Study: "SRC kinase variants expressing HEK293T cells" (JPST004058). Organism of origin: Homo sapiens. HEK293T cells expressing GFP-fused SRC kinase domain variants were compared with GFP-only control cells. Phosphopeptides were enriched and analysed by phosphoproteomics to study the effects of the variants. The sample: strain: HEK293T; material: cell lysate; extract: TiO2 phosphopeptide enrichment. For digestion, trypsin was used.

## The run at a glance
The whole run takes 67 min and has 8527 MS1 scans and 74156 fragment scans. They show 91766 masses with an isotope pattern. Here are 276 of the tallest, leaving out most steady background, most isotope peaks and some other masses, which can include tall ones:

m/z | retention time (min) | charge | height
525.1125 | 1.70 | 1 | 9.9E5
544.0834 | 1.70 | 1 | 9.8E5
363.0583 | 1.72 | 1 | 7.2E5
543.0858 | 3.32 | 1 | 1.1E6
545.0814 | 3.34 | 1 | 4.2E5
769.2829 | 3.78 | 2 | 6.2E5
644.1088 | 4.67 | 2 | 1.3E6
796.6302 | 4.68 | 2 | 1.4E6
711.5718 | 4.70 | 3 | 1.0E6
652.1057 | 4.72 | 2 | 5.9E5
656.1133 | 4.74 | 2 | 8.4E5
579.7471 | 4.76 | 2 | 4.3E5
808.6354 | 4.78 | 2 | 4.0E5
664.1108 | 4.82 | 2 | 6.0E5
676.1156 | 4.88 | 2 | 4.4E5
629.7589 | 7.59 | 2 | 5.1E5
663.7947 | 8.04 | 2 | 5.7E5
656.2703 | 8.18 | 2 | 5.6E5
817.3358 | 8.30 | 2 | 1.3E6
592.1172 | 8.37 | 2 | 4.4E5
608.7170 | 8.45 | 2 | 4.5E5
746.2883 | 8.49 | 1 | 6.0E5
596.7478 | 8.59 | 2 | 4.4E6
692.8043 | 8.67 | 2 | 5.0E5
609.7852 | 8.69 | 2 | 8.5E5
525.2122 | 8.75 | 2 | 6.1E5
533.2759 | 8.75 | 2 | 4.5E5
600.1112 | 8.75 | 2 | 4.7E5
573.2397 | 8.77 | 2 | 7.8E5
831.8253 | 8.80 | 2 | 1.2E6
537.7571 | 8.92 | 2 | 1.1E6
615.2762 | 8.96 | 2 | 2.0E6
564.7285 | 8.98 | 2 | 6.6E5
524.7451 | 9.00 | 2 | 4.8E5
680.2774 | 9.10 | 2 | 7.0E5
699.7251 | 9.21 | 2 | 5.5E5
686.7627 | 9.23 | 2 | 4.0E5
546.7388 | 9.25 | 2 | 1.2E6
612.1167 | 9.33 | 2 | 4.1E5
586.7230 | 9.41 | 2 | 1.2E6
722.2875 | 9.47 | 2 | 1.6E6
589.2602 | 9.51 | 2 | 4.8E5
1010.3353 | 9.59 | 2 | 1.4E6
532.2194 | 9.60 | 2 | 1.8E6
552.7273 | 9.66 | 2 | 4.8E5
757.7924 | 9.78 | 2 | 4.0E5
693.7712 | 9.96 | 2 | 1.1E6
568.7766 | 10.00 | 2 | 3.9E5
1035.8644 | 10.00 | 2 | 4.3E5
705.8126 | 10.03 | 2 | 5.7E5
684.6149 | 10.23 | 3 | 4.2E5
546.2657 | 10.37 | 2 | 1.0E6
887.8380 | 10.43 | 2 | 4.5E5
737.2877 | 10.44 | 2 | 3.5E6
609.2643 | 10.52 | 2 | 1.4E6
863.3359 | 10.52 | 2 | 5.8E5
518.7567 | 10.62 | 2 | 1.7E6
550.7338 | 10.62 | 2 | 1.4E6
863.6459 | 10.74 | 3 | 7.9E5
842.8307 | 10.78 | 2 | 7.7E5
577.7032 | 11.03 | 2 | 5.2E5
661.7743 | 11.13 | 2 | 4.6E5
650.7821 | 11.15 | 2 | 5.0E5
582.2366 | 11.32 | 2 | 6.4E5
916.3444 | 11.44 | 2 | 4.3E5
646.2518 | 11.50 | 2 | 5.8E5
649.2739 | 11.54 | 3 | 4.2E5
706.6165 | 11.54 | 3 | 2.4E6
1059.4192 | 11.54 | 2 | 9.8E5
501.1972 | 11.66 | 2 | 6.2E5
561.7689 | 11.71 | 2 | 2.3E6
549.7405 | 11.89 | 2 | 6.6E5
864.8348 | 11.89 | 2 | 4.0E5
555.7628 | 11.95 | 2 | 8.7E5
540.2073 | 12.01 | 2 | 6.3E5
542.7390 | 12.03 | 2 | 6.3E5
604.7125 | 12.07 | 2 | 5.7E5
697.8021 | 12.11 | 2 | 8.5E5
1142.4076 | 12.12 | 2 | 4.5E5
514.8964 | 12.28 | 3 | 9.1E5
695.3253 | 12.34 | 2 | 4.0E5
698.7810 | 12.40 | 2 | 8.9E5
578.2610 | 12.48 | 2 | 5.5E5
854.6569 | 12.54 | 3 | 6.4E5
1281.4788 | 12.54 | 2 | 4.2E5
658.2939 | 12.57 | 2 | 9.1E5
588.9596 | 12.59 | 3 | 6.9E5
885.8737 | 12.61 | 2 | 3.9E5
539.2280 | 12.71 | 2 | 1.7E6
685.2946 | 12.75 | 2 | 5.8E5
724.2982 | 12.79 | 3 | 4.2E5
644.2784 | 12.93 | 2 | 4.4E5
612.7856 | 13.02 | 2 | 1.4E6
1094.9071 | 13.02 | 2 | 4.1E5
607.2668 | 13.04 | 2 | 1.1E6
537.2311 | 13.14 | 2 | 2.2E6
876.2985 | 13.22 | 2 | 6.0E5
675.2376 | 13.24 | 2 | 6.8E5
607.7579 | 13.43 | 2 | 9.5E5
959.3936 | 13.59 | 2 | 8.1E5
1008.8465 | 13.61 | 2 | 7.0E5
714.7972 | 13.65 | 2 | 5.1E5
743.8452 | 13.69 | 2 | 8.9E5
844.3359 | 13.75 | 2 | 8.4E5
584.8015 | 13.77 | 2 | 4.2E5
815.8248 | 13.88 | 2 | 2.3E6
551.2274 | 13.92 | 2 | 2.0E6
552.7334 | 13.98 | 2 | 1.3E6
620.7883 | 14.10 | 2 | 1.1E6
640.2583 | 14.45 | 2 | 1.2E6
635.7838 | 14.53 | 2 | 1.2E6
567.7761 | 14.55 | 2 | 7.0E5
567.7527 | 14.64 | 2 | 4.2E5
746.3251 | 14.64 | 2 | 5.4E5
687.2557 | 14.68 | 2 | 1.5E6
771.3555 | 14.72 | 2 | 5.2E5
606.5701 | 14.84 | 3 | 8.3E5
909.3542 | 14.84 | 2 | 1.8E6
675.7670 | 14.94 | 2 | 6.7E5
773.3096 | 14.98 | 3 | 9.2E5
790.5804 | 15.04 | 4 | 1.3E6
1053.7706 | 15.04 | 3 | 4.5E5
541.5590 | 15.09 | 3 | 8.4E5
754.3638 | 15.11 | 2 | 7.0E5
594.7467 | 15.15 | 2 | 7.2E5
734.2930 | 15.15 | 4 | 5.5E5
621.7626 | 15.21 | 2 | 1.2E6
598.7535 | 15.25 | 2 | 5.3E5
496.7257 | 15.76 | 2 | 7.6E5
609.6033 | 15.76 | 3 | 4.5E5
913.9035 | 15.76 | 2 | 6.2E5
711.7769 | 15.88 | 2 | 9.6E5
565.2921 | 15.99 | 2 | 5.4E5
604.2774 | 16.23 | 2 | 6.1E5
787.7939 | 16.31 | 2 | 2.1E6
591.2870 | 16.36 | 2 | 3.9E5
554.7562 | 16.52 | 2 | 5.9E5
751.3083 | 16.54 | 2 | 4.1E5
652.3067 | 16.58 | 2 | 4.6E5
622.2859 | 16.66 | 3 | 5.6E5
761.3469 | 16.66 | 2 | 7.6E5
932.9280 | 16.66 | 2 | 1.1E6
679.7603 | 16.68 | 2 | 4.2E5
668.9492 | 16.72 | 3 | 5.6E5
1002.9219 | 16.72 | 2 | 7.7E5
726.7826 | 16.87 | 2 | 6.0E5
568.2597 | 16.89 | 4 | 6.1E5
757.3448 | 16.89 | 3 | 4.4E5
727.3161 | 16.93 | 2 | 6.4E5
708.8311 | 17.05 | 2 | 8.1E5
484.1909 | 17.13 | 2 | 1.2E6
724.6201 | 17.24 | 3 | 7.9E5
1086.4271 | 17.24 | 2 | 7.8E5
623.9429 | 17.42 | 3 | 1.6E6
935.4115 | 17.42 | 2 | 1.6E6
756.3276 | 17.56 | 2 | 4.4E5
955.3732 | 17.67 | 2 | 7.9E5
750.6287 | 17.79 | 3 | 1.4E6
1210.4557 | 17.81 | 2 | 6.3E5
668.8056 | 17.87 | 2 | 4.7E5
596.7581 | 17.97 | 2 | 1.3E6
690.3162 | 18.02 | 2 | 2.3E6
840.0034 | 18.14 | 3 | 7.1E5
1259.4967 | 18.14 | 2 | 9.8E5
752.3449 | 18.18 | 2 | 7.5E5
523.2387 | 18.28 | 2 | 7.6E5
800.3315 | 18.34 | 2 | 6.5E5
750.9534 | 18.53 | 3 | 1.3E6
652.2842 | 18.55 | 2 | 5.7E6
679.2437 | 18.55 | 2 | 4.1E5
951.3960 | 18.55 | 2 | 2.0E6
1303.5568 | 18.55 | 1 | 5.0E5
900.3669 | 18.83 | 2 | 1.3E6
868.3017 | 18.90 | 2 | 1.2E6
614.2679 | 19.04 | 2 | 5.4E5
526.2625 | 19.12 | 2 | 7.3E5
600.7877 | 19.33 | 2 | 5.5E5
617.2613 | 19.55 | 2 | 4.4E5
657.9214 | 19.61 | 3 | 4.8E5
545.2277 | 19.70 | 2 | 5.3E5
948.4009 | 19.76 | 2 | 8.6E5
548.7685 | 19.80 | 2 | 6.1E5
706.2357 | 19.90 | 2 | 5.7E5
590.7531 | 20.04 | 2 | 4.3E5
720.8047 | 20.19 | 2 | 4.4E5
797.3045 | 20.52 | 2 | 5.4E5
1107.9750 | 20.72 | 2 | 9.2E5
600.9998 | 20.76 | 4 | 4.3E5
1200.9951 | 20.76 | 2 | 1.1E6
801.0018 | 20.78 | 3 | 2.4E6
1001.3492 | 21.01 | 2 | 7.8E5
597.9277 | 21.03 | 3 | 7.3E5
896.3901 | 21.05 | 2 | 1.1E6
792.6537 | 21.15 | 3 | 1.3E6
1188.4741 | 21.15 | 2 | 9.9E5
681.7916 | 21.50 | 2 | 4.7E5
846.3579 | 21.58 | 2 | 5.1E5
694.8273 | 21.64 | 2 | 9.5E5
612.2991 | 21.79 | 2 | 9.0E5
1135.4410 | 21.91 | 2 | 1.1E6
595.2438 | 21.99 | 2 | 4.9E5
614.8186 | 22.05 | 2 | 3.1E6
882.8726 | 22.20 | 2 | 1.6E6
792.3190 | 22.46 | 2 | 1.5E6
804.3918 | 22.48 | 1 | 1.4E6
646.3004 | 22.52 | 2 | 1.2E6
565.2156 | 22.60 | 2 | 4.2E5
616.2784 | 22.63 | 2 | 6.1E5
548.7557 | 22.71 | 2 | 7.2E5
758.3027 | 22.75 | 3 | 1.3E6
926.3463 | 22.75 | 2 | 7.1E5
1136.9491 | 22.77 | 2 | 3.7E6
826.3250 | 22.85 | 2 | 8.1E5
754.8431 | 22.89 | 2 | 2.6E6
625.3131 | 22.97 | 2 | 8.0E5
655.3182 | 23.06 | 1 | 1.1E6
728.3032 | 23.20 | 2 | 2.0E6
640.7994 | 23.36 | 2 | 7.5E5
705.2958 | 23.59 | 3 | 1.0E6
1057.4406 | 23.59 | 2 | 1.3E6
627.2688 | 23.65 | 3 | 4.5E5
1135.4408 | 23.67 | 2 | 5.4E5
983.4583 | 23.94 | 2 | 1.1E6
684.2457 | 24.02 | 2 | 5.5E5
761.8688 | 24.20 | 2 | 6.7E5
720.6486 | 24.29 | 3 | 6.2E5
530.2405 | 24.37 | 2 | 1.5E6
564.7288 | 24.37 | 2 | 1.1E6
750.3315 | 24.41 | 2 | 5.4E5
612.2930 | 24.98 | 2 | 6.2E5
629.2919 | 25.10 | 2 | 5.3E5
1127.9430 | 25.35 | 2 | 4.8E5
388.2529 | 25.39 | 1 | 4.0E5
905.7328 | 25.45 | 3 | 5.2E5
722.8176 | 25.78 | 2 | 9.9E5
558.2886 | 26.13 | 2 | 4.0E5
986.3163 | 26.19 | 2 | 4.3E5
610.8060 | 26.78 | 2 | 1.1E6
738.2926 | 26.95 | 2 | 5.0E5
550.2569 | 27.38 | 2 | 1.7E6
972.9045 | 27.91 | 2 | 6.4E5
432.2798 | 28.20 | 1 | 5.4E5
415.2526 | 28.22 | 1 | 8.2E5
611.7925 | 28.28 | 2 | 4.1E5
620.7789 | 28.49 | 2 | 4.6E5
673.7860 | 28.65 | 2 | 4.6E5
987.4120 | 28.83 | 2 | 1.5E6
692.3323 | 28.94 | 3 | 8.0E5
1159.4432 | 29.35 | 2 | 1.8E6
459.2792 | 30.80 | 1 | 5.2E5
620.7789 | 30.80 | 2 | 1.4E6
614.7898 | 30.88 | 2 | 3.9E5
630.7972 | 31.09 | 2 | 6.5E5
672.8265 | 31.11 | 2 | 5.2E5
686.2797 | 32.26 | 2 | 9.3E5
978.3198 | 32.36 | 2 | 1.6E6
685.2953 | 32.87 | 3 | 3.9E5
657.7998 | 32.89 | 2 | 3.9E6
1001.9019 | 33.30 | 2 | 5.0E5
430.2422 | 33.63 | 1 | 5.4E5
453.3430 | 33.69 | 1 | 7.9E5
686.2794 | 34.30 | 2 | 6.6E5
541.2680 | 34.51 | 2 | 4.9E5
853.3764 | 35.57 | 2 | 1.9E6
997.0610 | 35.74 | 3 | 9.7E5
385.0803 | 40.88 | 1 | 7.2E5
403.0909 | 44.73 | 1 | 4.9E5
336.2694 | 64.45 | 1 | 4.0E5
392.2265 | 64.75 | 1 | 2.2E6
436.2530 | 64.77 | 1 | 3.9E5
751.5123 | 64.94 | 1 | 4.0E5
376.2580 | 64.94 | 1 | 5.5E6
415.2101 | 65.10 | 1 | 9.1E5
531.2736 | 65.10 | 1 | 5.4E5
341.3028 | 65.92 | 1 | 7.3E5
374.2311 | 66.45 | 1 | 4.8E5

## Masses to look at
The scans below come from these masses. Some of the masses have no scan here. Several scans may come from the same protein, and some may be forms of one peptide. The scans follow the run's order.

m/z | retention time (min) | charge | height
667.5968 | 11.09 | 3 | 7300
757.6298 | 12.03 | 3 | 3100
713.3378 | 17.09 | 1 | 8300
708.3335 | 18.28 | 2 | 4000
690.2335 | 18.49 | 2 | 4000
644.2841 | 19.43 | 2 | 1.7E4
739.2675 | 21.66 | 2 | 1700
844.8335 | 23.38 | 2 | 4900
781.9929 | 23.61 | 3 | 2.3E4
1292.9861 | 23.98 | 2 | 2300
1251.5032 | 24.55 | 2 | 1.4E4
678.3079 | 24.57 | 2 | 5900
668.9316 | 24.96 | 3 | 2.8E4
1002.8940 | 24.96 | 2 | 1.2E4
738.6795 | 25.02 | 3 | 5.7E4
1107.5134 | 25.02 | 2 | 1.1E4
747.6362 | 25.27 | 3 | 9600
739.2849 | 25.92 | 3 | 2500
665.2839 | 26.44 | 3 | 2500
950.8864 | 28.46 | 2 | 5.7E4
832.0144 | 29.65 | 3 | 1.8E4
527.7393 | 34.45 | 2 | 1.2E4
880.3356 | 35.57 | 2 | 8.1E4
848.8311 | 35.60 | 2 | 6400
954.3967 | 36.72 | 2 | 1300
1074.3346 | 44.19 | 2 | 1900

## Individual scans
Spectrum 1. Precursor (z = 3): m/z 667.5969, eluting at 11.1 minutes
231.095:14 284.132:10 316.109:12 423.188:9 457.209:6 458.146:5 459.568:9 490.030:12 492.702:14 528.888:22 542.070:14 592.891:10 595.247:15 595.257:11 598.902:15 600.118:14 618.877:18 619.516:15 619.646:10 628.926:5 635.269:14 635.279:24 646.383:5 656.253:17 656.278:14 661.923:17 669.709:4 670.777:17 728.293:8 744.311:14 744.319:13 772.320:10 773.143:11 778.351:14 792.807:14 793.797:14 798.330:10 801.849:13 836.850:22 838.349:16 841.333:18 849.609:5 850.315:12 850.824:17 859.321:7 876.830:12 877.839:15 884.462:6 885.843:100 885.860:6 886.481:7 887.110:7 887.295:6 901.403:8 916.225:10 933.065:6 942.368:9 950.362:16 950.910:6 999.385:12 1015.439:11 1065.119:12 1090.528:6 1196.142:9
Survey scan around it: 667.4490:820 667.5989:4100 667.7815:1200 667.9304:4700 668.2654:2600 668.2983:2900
Best match: TEADEDRGQGDS[+79.9663]SEEAPK
How sure: toss-up
Competing matches: TEADEDRGQGDSS[+79.9663]EEAPK (toss-up)
These differ only in where the modification sits.
Source protein: Sushi domain-containing protein 5 (SUSD5, O60279)
Fragment assignments under the best match: 885.843 = y16^2+; 836.850 = y16-H3PO4^2+; 841.333 = y15-H2O^2+; 661.923 = prec-NH3^3+; 670.777 = y12^2+; 950.362 = y17^2+; 231.095 = b2; 492.702 = b9-H2O^2+; 792.807 = y14^2+; 850.315 = y15^2+; 876.830 = y16-H2O^2+; 999.385 = y9; 901.403 = y9-H3PO4; 728.293 = y13^2+

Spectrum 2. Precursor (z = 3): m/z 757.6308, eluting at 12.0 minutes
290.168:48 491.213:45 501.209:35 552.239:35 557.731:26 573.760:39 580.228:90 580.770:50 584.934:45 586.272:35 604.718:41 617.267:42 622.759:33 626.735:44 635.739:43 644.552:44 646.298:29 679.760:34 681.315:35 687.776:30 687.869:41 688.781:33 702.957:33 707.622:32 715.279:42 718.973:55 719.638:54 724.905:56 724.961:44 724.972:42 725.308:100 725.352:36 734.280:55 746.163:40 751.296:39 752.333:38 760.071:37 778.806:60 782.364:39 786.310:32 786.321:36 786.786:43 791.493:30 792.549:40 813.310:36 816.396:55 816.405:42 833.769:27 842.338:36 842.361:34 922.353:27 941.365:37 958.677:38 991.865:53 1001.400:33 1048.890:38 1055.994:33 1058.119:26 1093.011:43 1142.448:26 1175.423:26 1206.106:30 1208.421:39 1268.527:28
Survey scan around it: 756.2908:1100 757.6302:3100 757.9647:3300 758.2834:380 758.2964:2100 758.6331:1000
Best match: HLDGEEDGSSDQSQASGT[+79.9663]TGGR
How sure: toss-up
Competing matches: HLDGEEDGSSDQSQAS[+79.9663]GTTGGR (long shot); HLDGEEDGSSDQSQASGTT[+79.9663]GGR (long shot)
These differ only in where the modification sits.
Source protein: Melanoma-associated antigen D2 (MAGED2, Q9UNF1)
Fragment assignments under the best match: 725.308 = prec-H3PO4^3+ iso1; 778.806 = b15^2+; 816.396 = y9-H3PO4; 734.280 = b14-H2O^2+; 991.865 = b19^2+; 626.735 = b12-H2O^2+; 786.786 = y16-H2O^2+; 635.739 = b12^2+; 617.267 = y13-H3PO4^2+; 715.279 = y7; 724.972 = prec-H3PO4^3+; 573.760 = y12-H3PO4^2+; 1048.890 = b21^2+; 813.310 = b16-H2O^2+; 842.338 = b17-NH3^2+; 501.209 = y10^2+; 552.239 = b5; 622.759 = y12^2+; 1001.400 = y10; 786.310 = y8; 922.353 = b9-H2O

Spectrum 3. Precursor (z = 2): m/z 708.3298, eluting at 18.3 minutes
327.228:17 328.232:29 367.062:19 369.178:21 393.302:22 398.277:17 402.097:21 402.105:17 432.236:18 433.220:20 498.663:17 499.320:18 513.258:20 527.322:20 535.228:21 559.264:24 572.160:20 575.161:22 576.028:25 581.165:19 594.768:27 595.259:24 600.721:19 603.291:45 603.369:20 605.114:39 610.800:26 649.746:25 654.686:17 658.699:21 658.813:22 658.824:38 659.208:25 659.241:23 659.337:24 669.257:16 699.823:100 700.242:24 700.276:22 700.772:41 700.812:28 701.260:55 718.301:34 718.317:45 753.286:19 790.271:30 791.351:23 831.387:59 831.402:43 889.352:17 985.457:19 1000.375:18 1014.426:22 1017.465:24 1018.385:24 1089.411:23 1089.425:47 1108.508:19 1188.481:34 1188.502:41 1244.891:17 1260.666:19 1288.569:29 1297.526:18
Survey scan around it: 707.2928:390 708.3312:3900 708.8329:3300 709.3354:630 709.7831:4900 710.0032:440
Best match: KVVAEVY[+79.9663]DQER
How sure: near certain
Source protein: Poly(U)-binding-splicing factor PUF60 (PUF60, Q9UHX1)
Fragment assignments: 699.823 = prec-NH3^2+; 1089.425 = y8; 1188.502 = y9; 790.271 = y5; 659.337 = prec-H3PO4^2+; 1018.385 = y7; 527.322 = b5; 1000.375 = y7-H2O; 398.277 = b4; 889.352 = y6

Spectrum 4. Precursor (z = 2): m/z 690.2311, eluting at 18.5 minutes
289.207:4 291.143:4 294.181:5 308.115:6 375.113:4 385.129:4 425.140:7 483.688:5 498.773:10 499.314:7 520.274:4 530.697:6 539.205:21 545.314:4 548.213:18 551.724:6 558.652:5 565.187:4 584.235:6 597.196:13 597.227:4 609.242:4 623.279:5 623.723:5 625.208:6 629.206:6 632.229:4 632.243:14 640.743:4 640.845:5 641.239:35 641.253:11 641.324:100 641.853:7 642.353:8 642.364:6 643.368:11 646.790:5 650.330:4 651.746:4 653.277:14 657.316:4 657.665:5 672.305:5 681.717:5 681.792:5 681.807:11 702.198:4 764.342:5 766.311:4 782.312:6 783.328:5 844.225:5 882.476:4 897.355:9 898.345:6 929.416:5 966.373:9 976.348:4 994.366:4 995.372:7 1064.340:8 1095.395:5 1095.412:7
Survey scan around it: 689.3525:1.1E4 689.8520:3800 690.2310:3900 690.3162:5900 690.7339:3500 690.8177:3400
Best match: DAES[+79.9663]DEDEDFK
How sure: near certain
Source protein: Septin-2 (SEPTIN2, Q15019)
Fragment assignments: 641.239 = prec-H3PO4^2+; 548.213 = y9-H3PO4^2+; 653.277 = y5; 597.196 = y9^2+; 897.355 = y7; 966.373 = y8-H3PO4; 1064.340 = y8; 1095.412 = y9-H3PO4; 782.312 = y6; 629.206 = b6-H3PO4; 681.717 = prec-NH3^2+; 623.723 = y10-H2O^2+; 483.688 = y8-H3PO4^2+; 294.181 = y2; 385.129 = b4-H3PO4

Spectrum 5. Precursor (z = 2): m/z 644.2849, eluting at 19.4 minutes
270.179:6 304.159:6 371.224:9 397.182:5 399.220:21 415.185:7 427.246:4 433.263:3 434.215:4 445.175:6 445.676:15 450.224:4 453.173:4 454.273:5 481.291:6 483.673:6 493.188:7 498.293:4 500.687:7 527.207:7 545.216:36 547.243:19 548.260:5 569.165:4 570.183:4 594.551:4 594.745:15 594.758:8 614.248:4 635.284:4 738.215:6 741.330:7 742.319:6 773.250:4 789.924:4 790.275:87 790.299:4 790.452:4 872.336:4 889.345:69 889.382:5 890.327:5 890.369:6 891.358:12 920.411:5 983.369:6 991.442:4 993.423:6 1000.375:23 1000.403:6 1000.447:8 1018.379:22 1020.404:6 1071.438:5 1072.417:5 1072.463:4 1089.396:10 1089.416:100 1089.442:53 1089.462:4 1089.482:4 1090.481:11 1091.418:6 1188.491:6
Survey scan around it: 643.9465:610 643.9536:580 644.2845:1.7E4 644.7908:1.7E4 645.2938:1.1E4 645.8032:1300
Against scan 3, the neutral mass is about 128.09 Da lighter. The peaks in common include that scan's y5, y6, y7, y8 and y9. Moved by the same mass: that scan's b4 to 270.179 (b3 here).
Best match: VVAEVY[+79.9663]DQER
How sure: near certain
Source protein: Poly(U)-binding-splicing factor PUF60 (PUF60, Q9UHX1)
Fragment assignments: 1089.416 = y8; 790.275 = y5; 889.345 = y6; 545.216 = y8^2+; 1000.375 = y7-H2O; 1018.379 = y7; 399.220 = b4; 547.243 = y4; 594.745 = y9^2+; 371.224 = a4; 500.687 = y7-H2O^2+; 415.185 = y3-NH3; 741.330 = b6; 304.159 = y2; 270.179 = b3; 445.175 = y6^2+; 1188.491 = y9; 635.284 = prec-H2O^2+; 773.250 = y5-NH3; 498.293 = b5

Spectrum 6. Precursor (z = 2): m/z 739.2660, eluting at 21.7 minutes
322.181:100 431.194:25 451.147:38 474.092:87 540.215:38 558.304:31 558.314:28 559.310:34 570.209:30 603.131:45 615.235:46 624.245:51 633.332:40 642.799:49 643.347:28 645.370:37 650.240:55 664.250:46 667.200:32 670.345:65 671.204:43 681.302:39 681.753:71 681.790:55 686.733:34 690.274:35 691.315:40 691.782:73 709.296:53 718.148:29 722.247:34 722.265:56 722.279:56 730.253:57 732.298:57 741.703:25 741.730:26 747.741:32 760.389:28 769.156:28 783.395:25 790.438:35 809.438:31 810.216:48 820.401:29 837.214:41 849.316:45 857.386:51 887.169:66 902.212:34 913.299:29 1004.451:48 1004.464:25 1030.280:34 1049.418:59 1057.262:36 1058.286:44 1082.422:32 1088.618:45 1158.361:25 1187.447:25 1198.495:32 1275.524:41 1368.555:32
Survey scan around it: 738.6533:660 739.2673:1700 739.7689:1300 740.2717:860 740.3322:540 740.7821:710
Best match: DDY[+79.9663]EDDSHVFR
How sure: near certain
Source protein: Intracellular hyaluronan-binding protein 4 (HABP4, Q5JVS0)
Fragment assignments: 474.092 = b3; 681.753 = y10^2+; 730.253 = prec-H2O^2+; 624.245 = y9^2+; 857.386 = y7-H2O; 1004.451 = y8; 615.235 = y9-H2O^2+; 603.131 = b4; 1057.262 = b8; 690.274 = prec-H3PO4^2+; 902.212 = b7-H2O; 718.148 = b5; 558.314 = y4

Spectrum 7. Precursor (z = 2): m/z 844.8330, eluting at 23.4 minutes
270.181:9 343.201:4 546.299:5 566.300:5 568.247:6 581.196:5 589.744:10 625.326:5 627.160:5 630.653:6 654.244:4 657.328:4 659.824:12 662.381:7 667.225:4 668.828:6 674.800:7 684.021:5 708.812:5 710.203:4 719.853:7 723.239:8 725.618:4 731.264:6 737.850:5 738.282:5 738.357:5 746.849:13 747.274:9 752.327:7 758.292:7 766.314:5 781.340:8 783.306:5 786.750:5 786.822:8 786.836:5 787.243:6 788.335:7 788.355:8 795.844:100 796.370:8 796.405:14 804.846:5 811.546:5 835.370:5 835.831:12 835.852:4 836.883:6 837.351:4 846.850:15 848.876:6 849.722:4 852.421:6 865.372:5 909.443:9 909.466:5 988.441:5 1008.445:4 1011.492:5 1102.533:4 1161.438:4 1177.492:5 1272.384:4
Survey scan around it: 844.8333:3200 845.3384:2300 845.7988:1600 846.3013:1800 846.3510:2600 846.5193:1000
Best match: SSS[+79.9663]LGS[+79.9663]TPHEELER
How sure: long shot
Competing matches: SSS[+79.9663]LGST[+79.9663]PHEELER (long shot); SS[+79.9663]SLGS[+79.9663]TPHEELER (long shot); SS[+79.9663]SLGST[+79.9663]PHEELER (long shot)
These differ only in where the modification sits.
Source protein: Eukaryotic translation initiation factor 4E transporter (EIF4ENIF1, Q9NRA8), if the peptide is right
Fragment assignments under the best match: 795.844 = prec-H3PO4^2+; 835.831 = prec-H2O^2+; 909.443 = y7; 752.327 = y13-H3PO4^2+; 708.812 = y12-H3PO4^2+; 581.196 = b6-H3PO4; 1177.492 = y9; 657.328 = y5-H2O

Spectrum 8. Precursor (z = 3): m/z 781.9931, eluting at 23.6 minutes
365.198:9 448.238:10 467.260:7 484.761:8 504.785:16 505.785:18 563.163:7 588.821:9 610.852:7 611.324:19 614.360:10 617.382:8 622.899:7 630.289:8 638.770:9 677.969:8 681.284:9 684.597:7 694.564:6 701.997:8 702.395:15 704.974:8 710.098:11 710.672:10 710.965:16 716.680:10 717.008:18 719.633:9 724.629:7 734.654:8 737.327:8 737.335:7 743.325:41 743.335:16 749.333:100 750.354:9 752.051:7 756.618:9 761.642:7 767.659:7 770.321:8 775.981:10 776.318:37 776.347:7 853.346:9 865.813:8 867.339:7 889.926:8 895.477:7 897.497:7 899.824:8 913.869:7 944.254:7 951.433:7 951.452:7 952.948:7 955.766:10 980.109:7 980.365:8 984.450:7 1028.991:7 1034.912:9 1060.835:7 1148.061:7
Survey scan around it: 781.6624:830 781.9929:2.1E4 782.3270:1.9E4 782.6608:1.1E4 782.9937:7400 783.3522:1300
Best match: TNSS[+79.9663]DSERS[+79.9663]PDLGHSTQIPR
How sure: long shot
Competing matches: TNS[+79.9663]SDSERS[+79.9663]PDLGHSTQIPR (long shot); TNSSDS[+79.9663]ERS[+79.9663]PDLGHSTQIPR (long shot); T[+79.9663]NSSDSERS[+79.9663]PDLGHSTQIPR (long shot)
These differ only in where the modification sits.
Source protein: Phosphofurin acidic cluster sorting protein 1 (PACS1, Q6VY07), if the peptide is right
Fragment assignments under the best match: 749.333 = prec-H3PO4^3+; 776.318 = prec-NH3^3+; 504.785 = y9^2+; 614.360 = y5; 775.981 = prec-H2O^3+; 448.238 = y8^2+; 681.284 = y17^3+; 980.365 = b17^2+; 865.813 = b15^2+; 867.339 = b16-H3PO4^2+; 895.477 = y8

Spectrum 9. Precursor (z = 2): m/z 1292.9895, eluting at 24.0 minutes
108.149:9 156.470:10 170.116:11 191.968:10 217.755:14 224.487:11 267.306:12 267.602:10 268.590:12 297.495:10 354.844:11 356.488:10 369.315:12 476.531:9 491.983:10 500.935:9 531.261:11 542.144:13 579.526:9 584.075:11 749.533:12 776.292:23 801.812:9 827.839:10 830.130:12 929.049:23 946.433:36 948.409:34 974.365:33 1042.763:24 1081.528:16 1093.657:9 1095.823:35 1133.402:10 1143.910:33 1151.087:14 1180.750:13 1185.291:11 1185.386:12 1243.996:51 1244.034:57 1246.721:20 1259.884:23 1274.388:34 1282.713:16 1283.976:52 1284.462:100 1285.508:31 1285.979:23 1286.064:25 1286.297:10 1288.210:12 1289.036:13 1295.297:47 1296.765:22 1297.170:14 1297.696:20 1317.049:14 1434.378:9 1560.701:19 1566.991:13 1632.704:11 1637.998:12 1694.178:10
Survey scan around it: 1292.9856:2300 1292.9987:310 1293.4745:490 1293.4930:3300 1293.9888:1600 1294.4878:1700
Best match: C[+57.0215]QTAEADSES[+79.9663]DHEVPEPESEMK
How sure: long shot
Competing matches: C[+57.0215]QTAEADS[+79.9663]ESDHEVPEPESEMK (long shot)
These differ only in where the modification sits.
Source protein: Condensin complex subunit 3 (NCAPG, Q9BPX3), if the peptide is right
Fragment assignments under the best match: 1284.462 = prec-NH3^2+; 1283.976 = prec-H2O^2+; 1243.996 = prec-H3PO4^2+; 946.433 = y8; 1274.388 = b11; 974.365 = b9-H2O; 776.292 = b7

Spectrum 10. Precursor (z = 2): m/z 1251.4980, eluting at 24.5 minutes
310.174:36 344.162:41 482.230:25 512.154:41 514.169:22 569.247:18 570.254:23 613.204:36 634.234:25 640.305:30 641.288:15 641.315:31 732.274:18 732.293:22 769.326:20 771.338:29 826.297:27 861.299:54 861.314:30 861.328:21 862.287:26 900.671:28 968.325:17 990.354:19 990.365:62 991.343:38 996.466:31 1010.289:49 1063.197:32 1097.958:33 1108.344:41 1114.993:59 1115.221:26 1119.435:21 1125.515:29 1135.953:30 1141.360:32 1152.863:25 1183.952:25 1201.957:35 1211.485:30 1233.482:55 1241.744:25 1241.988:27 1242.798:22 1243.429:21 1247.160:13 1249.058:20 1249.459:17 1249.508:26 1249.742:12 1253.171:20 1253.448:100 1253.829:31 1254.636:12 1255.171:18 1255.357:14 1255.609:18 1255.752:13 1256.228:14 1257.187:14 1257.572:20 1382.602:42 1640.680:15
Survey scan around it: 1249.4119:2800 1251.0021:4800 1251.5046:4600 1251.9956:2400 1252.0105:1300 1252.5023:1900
Best match: no reliable match

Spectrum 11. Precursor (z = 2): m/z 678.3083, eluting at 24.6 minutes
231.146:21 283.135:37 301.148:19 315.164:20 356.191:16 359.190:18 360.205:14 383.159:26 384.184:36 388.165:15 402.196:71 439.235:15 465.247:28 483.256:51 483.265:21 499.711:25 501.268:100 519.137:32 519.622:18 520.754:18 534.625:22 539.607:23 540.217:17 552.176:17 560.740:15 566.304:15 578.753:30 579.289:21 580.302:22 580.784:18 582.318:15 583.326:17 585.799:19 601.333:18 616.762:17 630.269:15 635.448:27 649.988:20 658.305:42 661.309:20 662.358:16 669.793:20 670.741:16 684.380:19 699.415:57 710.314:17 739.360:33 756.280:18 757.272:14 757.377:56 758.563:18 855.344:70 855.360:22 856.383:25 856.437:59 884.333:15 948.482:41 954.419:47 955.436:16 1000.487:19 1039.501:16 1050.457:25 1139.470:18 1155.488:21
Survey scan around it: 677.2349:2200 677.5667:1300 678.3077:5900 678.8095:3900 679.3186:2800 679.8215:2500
Best match: SLNSVVTS[+79.9663]EPDK
How sure: likely
Competing matches: SLNSVVT[+79.9663]SEPDK (long shot)
These differ only in where the modification sits.
Source protein: Copper-transporting ATPase 1 (ATP7A, Q04656)
Fragment assignments under the best match: 501.268 = b5; 402.196 = b4; 855.344 = y7; 856.437 = y8-H3PO4; 757.377 = y7-H3PO4; 483.256 = b5-H2O; 954.419 = y8; 658.305 = y6-H3PO4; 384.184 = b4-H2O; 1155.488 = y10; 315.164 = b3; 669.793 = prec-NH3^2+; 301.148 = internal NSV; 585.799 = y11-H3PO4^2+; 359.190 = y3; 756.280 = y6; 582.318 = b6-H2O

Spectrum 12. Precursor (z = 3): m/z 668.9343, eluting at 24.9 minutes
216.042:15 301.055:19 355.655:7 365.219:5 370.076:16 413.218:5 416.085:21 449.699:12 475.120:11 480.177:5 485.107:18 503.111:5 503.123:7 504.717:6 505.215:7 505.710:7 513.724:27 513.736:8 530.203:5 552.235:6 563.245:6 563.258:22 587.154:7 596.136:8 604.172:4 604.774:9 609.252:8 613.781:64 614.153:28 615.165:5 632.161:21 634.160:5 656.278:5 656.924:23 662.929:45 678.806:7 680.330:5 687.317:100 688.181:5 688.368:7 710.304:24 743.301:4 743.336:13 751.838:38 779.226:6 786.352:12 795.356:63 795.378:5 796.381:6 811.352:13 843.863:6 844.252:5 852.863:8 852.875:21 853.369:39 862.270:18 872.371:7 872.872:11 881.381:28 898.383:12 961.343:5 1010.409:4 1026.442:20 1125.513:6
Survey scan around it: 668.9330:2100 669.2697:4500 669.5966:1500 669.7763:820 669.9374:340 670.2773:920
Best match: Y[+79.9663]GDSEFTVQSTTGHC[+57.0215]VH
How sure: near certain
Source protein: Heterogeneous nuclear ribonucleoprotein F (HNRNPF, P52597)
Fragment assignments: 687.317 = y12^2+; 613.781 = y11^2+; 795.356 = y14^2+; 662.929 = prec-H2O^3+; 751.838 = y13^2+; 881.381 = y16^2+; 614.153 = b5-H2O; 513.724 = y9^2+; 710.304 = y6; 563.258 = y10^2+; 632.161 = b5; 416.085 = b3; 1026.442 = y9; 301.055 = b2; 485.107 = b4-H2O; 862.270 = b7-H2O; 216.042 = a1; 811.352 = y7; 449.699 = y8^2+; 898.383 = y8; 786.352 = y14-H2O^2+; 872.872 = y16-NH3^2+; 475.120 = a4; 604.774 = y11-H2O^2+; 852.863 = y15^2+; 609.252 = y5; 505.215 = y9-NH3^2+; 678.806 = y12-NH3^2+; 872.371 = y16-H2O^2+; 355.655 = y6^2+; 503.123 = b4; 779.226 = b6; 552.235 = y4; 843.863 = y15-H2O^2+; 504.717 = y9-H2O^2+; 1125.513 = y10; 961.343 = b8-H2O

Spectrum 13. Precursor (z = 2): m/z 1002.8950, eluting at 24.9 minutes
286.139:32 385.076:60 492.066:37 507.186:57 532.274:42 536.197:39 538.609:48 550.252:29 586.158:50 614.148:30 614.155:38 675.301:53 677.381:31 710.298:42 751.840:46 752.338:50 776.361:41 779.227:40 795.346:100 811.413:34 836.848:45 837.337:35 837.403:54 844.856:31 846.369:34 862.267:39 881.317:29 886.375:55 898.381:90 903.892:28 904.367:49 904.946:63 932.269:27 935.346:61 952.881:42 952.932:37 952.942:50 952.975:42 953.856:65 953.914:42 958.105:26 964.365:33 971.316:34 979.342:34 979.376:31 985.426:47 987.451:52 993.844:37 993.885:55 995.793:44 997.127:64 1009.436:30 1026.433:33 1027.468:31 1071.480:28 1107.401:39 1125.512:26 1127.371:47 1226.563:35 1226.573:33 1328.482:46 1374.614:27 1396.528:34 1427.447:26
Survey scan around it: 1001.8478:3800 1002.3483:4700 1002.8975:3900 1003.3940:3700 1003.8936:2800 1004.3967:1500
Same neutral mass as scan 12, in a different charge state and at about the same time. The peaks in common include that scan's b6, y6, y8, y9, y10, y13^2+ and y14^2+.
Best match: Y[+79.9663]GDSEFTVQSTTGHC[+57.0215]VH
How sure: very likely
Competing matches: YGDS[+79.9663]EFTVQSTTGHC[+57.0215]VH (long shot)
These differ only in where the modification sits.
Source protein: Heterogeneous nuclear ribonucleoprotein F (HNRNPF, P52597)
Fragment assignments under the best match: 795.346 = y14^2+; 898.381 = y8; 993.885 = prec-H2O^2+; 752.338 = y13^2+ iso1; 751.840 = y13^2+; 710.298 = y6; 953.914 = prec-H3PO4^2+; 779.227 = b6; 862.267 = b7-H2O; 1107.401 = b9; 1226.563 = y11; 1396.528 = b12; 979.342 = b8; 1026.433 = y9; 614.148 = b5-H2O; 1125.512 = y10

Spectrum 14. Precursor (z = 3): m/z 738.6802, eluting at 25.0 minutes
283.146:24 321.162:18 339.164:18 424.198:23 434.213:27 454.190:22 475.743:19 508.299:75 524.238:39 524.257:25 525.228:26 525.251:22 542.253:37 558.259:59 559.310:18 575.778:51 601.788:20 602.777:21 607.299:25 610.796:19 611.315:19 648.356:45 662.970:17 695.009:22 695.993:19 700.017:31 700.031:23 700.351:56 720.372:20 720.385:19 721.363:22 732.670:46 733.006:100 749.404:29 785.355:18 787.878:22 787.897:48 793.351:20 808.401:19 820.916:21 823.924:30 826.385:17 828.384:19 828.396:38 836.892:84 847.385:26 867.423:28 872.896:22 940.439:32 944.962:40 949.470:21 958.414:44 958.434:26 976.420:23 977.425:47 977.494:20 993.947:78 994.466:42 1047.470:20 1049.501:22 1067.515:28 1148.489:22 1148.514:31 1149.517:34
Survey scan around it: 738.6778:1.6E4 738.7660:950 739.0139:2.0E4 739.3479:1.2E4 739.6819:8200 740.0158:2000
Best match: QVAGDAPVEQATAETAS[+79.9663]PVHR
How sure: near certain
Source protein: Ras-responsive element-binding protein 1 (RREB1, Q92766)
Fragment assignments: 733.006 = prec-NH3^3+; 836.892 = y15^2+; 993.947 = y19^2+; 508.299 = y4; 787.897 = y15-H3PO4^2+; 732.670 = prec-H2O^3+; 648.356 = y6-H3PO4; 958.414 = y8-H2O; 944.962 = y19-H3PO4^2+; 524.238 = y9^2+; 542.253 = b6; 1149.517 = y10 iso1; 1148.514 = y10; 749.404 = y7-H3PO4; 867.423 = b9; 847.385 = y7; 958.434 = y18^2+; 525.228 = b6-NH3; 976.420 = y8; 424.198 = y7^2+; 721.363 = b8-NH3; 1049.501 = b11-NH3; 454.190 = b5-NH3; 949.470 = y9-H3PO4; 720.372 = b8-H2O; 1047.470 = y9; 828.384 = y15-NH3^2+; 695.993 = y20^3+; 339.164 = b4-NH3; 662.970 = y19^3+

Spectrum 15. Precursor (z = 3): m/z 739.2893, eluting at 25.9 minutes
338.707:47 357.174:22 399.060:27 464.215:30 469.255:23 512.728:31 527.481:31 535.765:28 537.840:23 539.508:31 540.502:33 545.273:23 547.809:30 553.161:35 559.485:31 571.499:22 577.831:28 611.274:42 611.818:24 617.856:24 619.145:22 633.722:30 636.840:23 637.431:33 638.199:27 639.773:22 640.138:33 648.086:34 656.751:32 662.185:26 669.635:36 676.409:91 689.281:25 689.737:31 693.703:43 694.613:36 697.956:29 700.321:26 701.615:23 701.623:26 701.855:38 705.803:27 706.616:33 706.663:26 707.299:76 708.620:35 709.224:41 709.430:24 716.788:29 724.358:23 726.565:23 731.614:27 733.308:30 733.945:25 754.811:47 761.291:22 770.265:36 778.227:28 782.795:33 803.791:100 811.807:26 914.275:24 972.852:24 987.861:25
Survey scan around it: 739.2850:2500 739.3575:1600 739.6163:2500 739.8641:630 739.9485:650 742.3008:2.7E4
Best match: AHEEQDEES[+79.9663]QDNLFSSDR
How sure: very likely
Source protein: Kinesin-like protein KIF14 (KIF14, Q15058)
Fragment assignments: 611.274 = y5; 706.616 = prec-H3PO4^3+; 689.737 = b11^2+; 464.215 = y4; 689.281 = y11^2+; 724.358 = y6

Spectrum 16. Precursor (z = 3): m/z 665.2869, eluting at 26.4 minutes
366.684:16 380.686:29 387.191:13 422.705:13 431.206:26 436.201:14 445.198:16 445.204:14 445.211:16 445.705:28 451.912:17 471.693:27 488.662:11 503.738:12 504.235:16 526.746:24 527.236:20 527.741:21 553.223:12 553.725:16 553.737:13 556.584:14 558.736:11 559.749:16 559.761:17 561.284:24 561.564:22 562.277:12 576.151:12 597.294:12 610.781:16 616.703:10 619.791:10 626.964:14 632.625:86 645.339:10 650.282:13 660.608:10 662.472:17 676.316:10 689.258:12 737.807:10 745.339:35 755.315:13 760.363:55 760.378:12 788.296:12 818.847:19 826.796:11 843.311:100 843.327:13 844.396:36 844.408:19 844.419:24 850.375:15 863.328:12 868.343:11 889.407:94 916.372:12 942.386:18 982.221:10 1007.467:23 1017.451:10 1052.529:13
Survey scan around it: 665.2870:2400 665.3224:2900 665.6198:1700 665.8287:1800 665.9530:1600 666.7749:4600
Best match: PVRDEYEYVS[+79.9663]DDGELK
How sure: near certain
Source protein: Lysine-specific demethylase PHF2 (PHF2, O75151)
Fragment assignments: 843.311 = y7; 889.407 = b7; 632.625 = prec-H3PO4^3+; 760.363 = b6; 745.339 = y7-H3PO4; 380.686 = b6^2+; 471.693 = y8^2+; 526.746 = b8^2+; 561.284 = y5; 1007.467 = y9-H3PO4; 844.408 = y8-H3PO4; 818.847 = b14-H3PO4^2+; 942.386 = y8; 504.235 = y9-H3PO4^2+; 610.781 = b10-H3PO4^2+; 553.725 = y9^2+ iso1; 850.375 = y14-H3PO4^2+; 436.201 = b7-H2O^2+; 445.204 = b7^2+; 422.705 = y8-H3PO4^2+; 650.282 = y11-H3PO4^2+; 553.223 = y9^2+; 597.294 = b5; 676.316 = y6

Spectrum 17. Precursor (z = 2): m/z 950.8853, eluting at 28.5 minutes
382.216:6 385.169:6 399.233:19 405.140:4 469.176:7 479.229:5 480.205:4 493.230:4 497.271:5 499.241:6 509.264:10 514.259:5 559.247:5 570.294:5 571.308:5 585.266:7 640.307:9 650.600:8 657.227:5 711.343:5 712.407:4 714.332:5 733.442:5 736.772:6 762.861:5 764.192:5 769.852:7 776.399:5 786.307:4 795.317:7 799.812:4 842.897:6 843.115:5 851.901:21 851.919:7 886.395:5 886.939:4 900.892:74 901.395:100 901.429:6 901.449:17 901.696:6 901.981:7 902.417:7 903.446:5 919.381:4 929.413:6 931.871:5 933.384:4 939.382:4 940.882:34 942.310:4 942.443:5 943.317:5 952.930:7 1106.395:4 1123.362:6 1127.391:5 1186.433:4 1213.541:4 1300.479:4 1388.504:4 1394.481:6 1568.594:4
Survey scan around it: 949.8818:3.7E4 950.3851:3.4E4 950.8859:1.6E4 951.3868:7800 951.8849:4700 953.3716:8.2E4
Best match: QGQISS[+79.9663]NYDDAMQFSK isolated at M+2
How sure: toss-up
Competing matches: QGQISSNY[+79.9663]DDAMQFSK isolated at M+2 (long shot); QGQIS[+79.9663]SNYDDAMQFSK isolated at M+2 (long shot)
These differ only in where the modification sits.
Source protein: Zinc finger protein 281 (ZNF281, Q9Y2X9), if the peptide is right
Fragment assignments under the best match: 901.395 = prec-H3PO4^2+ iso1; 900.892 = prec-H3PO4^2+; 940.882 = prec-H2O^2+; 509.264 = y4; 640.307 = y5; 736.772 = y12^2+; 514.259 = b5; 711.343 = y6; 1568.594 = y13-NH3

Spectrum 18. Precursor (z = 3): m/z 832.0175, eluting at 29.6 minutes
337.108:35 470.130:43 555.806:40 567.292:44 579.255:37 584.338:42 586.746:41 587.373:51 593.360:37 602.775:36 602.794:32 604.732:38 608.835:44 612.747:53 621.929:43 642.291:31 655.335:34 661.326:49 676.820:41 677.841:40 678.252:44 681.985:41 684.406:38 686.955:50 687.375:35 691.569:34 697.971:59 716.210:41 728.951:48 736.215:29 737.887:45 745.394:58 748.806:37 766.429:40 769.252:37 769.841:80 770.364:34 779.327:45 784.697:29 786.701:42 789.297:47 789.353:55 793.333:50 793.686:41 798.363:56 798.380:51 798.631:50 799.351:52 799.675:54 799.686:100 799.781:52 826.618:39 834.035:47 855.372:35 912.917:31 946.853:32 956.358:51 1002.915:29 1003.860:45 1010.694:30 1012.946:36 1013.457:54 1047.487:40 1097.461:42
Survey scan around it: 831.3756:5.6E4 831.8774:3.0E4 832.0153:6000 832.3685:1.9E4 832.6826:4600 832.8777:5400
Best match: TGSGS[+79.9663]PFAGNS[+79.9663]PAREGEQDAASLK
How sure: toss-up
Competing matches: TGS[+79.9663]GSPFAGNS[+79.9663]PAREGEQDAASLK (long shot)
These differ only in where the modification sits.
Source protein: Zinc finger CCCH domain-containing protein 4 (ZC3H4, Q9UPT8), if the peptide is right
Fragment assignments under the best match: 799.686 = prec-H3PO4^3+ iso1; 769.841 = y14^2+; 799.351 = prec-H3PO4^3+; 956.358 = b10; 470.130 = b5; 677.841 = y13-NH3^2+; 1047.487 = y10; 1012.946 = y19^2+; 855.372 = y16^2+

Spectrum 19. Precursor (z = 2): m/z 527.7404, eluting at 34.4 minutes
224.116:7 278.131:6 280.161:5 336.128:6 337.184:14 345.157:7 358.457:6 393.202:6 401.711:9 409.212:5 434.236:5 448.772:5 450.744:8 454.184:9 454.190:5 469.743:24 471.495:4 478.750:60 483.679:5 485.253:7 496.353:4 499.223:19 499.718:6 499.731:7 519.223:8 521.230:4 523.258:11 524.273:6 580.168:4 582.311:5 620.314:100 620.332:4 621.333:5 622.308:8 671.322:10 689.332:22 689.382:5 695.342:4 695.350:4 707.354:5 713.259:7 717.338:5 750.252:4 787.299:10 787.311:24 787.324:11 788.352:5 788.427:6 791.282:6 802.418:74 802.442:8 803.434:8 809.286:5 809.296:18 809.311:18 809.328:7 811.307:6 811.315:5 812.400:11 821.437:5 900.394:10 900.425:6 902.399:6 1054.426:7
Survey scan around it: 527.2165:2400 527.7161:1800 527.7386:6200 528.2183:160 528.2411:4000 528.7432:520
Best match: GPLS[+79.9663]PFNSR
How sure: near certain
Source protein: Pleckstrin homology domain-containing family G member 3 (PLEKHG3, A1L390)
Fragment assignments: 620.314 = y5; 802.418 = y7-H3PO4; 478.750 = prec-H3PO4^2+; 787.311 = y6; 689.332 = y6-H3PO4; 499.223 = y8^2+; 337.184 = b4-H3PO4; 523.258 = y4; 900.394 = y7; 401.711 = y7-H3PO4^2+; 519.223 = prec-NH3^2+; 434.236 = b5-H3PO4; 695.350 = b7-H3PO4

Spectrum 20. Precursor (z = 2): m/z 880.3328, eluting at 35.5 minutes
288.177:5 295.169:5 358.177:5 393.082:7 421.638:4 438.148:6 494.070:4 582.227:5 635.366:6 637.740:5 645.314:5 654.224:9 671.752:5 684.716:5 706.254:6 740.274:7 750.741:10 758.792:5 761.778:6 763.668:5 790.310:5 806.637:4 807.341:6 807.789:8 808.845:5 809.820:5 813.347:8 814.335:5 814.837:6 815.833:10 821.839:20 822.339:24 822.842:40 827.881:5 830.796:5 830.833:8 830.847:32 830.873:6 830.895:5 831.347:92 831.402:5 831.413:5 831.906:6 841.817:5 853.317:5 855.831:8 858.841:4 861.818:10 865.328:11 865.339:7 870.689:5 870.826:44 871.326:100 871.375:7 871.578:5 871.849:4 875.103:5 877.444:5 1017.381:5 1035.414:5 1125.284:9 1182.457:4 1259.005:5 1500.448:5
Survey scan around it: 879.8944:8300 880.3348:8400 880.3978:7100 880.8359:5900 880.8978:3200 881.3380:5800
Best match: S[+79.9663]MGETES[+79.9663]GDAFLDLK
How sure: long shot
Competing matches: SMGET[+79.9663]ES[+79.9663]GDAFLDLK (long shot); S[+79.9663]MGET[+79.9663]ESGDAFLDLK (long shot)
These differ only in where the modification sits.
Source protein: Eukaryotic translation initiation factor 4E transporter (EIF4ENIF1, Q9NRA8), if the peptide is right
Fragment assignments under the best match: 871.326 = prec-H2O^2+; 831.347 = prec-H3PO4^2+; 1125.284 = b10; 635.366 = y5; 1500.448 = b13

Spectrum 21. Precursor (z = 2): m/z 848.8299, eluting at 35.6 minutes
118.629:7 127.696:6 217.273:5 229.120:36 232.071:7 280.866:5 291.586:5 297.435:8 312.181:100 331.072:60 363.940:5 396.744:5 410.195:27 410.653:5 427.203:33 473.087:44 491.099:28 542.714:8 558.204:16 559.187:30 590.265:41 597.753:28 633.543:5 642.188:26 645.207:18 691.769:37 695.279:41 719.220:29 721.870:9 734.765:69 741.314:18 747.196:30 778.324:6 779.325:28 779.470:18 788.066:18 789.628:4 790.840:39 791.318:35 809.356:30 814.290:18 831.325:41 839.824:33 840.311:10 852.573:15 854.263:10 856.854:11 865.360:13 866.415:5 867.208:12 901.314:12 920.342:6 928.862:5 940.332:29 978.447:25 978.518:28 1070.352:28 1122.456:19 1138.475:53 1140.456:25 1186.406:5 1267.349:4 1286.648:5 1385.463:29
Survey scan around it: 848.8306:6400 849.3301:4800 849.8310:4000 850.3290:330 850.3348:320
Best match: DLSY[+79.9663]C[+57.0215]LSGMYDHR
How sure: near certain
Source protein: Heterogeneous nuclear ribonucleoprotein F (HNRNPF, P52597)
Fragment assignments: 312.181 = y2; 734.765 = y11^2+; 1138.475 = y9; 473.087 = internal SY[+79.9663]C[+57.0215]-H2O; 590.265 = y4; 229.120 = b2; 791.318 = y12^2+; 427.203 = y3; 839.824 = prec-H2O^2+; 559.187 = b4; 719.220 = b5; 1385.463 = b11; 491.099 = internal SY[+79.9663]C[+57.0215]; 978.447 = y8; 814.290 = b6-H2O; 865.360 = y7; 901.314 = b7-H2O; 840.311 = prec-NH3^2+; 778.324 = y6

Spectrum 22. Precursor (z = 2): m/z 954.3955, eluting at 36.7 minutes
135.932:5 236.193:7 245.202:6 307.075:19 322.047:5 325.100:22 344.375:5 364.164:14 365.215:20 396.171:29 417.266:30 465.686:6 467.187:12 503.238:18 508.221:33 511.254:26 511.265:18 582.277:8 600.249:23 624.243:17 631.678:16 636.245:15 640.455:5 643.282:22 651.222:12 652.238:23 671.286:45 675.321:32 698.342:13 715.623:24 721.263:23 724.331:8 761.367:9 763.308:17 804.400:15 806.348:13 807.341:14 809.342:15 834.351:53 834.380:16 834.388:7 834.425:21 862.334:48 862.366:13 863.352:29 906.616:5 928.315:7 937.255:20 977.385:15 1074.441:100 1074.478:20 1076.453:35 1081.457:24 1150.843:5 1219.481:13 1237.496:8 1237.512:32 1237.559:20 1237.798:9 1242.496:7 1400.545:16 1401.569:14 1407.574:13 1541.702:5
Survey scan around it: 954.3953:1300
Best match: ALYC[+57.0215]YYPDTEEIY[+79.9663]K
How sure: very likely
Source protein: Calmodulin-regulated spectrin-associated protein 1 (CAMSAP1, Q5T5Y3)
Fragment assignments: 1074.441 = y8; 834.351 = b6; 862.334 = y12^2+; 671.286 = b5; 508.221 = b4; 600.249 = internal LYC[+57.0215]Y; 977.385 = y7; 862.366 = y6; 1219.481 = y9-H2O; 1237.496 = y9

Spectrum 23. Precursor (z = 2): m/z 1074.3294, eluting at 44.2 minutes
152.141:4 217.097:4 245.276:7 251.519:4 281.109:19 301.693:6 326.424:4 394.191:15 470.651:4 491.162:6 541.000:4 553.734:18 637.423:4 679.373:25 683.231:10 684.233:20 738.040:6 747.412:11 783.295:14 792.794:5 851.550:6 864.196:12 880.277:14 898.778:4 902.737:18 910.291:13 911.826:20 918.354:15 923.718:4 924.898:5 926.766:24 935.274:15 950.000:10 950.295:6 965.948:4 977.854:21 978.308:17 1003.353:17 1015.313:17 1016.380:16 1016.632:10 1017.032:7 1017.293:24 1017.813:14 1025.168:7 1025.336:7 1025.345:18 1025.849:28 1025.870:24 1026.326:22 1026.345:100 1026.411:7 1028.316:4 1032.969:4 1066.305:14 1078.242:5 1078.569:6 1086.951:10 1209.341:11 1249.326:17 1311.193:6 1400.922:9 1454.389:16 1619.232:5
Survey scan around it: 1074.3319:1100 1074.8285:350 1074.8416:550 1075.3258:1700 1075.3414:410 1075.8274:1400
Best match: none found

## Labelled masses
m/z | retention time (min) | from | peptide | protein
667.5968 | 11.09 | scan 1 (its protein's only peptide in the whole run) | TEADEDRGQGDS[+79.9663]SEEAPK (site uncertain) | SUSD5 (rests on one peptide)
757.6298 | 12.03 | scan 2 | HLDGEEDGSSDQSQASGT[+79.9663]TGGR (site uncertain) | MAGED2
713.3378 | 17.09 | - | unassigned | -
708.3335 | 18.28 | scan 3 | KVVAEVY[+79.9663]DQER | PUF60
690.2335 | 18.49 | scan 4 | DAES[+79.9663]DEDEDFK | SEPTIN2
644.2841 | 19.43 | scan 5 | VVAEVY[+79.9663]DQER | PUF60
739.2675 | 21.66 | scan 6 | DDY[+79.9663]EDDSHVFR | HABP4
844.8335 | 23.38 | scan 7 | SSS[+79.9663]LGS[+79.9663]TPHEELER (only a guess) | EIF4ENIF1, if the peptide is right
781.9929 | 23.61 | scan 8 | TNSS[+79.9663]DSERS[+79.9663]PDLGHSTQIPR (only a guess) | PACS1, if the peptide is right
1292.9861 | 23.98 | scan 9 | C[+57.0215]QTAEADSES[+79.9663]DHEVPEPESEMK (only a guess) | NCAPG, if the peptide is right
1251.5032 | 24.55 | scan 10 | unassigned | -
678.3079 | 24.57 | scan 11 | SLNSVVTS[+79.9663]EPDK (site uncertain) | ATP7A
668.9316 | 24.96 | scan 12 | Y[+79.9663]GDSEFTVQSTTGHC[+57.0215]VH | HNRNPF
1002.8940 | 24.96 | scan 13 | Y[+79.9663]GDSEFTVQSTTGHC[+57.0215]VH (site uncertain) | HNRNPF
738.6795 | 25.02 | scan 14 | QVAGDAPVEQATAETAS[+79.9663]PVHR | RREB1
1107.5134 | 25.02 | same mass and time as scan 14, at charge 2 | QVAGDAPVEQATAETAS[+79.9663]PVHR | RREB1
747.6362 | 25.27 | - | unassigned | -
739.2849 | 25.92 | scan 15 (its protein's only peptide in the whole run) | AHEEQDEES[+79.9663]QDNLFSSDR | KIF14 (rests on one peptide)
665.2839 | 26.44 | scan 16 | PVRDEYEYVS[+79.9663]DDGELK | PHF2
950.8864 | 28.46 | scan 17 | QGQISS[+79.9663]NYDDAMQFSK isolated at M+2 (only a guess) | ZNF281, if the peptide is right
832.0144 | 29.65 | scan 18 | TGSGS[+79.9663]PFAGNS[+79.9663]PAREGEQDAASLK (only a guess) | ZC3H4, if the peptide is right
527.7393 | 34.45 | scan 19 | GPLS[+79.9663]PFNSR | PLEKHG3
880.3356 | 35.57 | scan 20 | S[+79.9663]MGETES[+79.9663]GDAFLDLK (only a guess) | EIF4ENIF1, if the peptide is right
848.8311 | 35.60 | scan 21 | DLSY[+79.9663]C[+57.0215]LSGMYDHR | HNRNPF
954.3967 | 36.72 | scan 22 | ALYC[+57.0215]YYPDTEEIY[+79.9663]K | CAMSAP1
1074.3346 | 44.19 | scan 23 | unassigned | -

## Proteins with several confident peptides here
- Scans 3 and 5: 2 peptides of Poly(U)-binding-splicing factor PUF60 (PUF60, Q9UHX1). These scans cover residues 541-551 of its 559 residues.
- Scans 12, 13 and 21: 2 peptides of Heterogeneous nuclear ribonucleoprotein F (HNRNPF, P52597). These scans cover residues 263-292 of its 415 residues.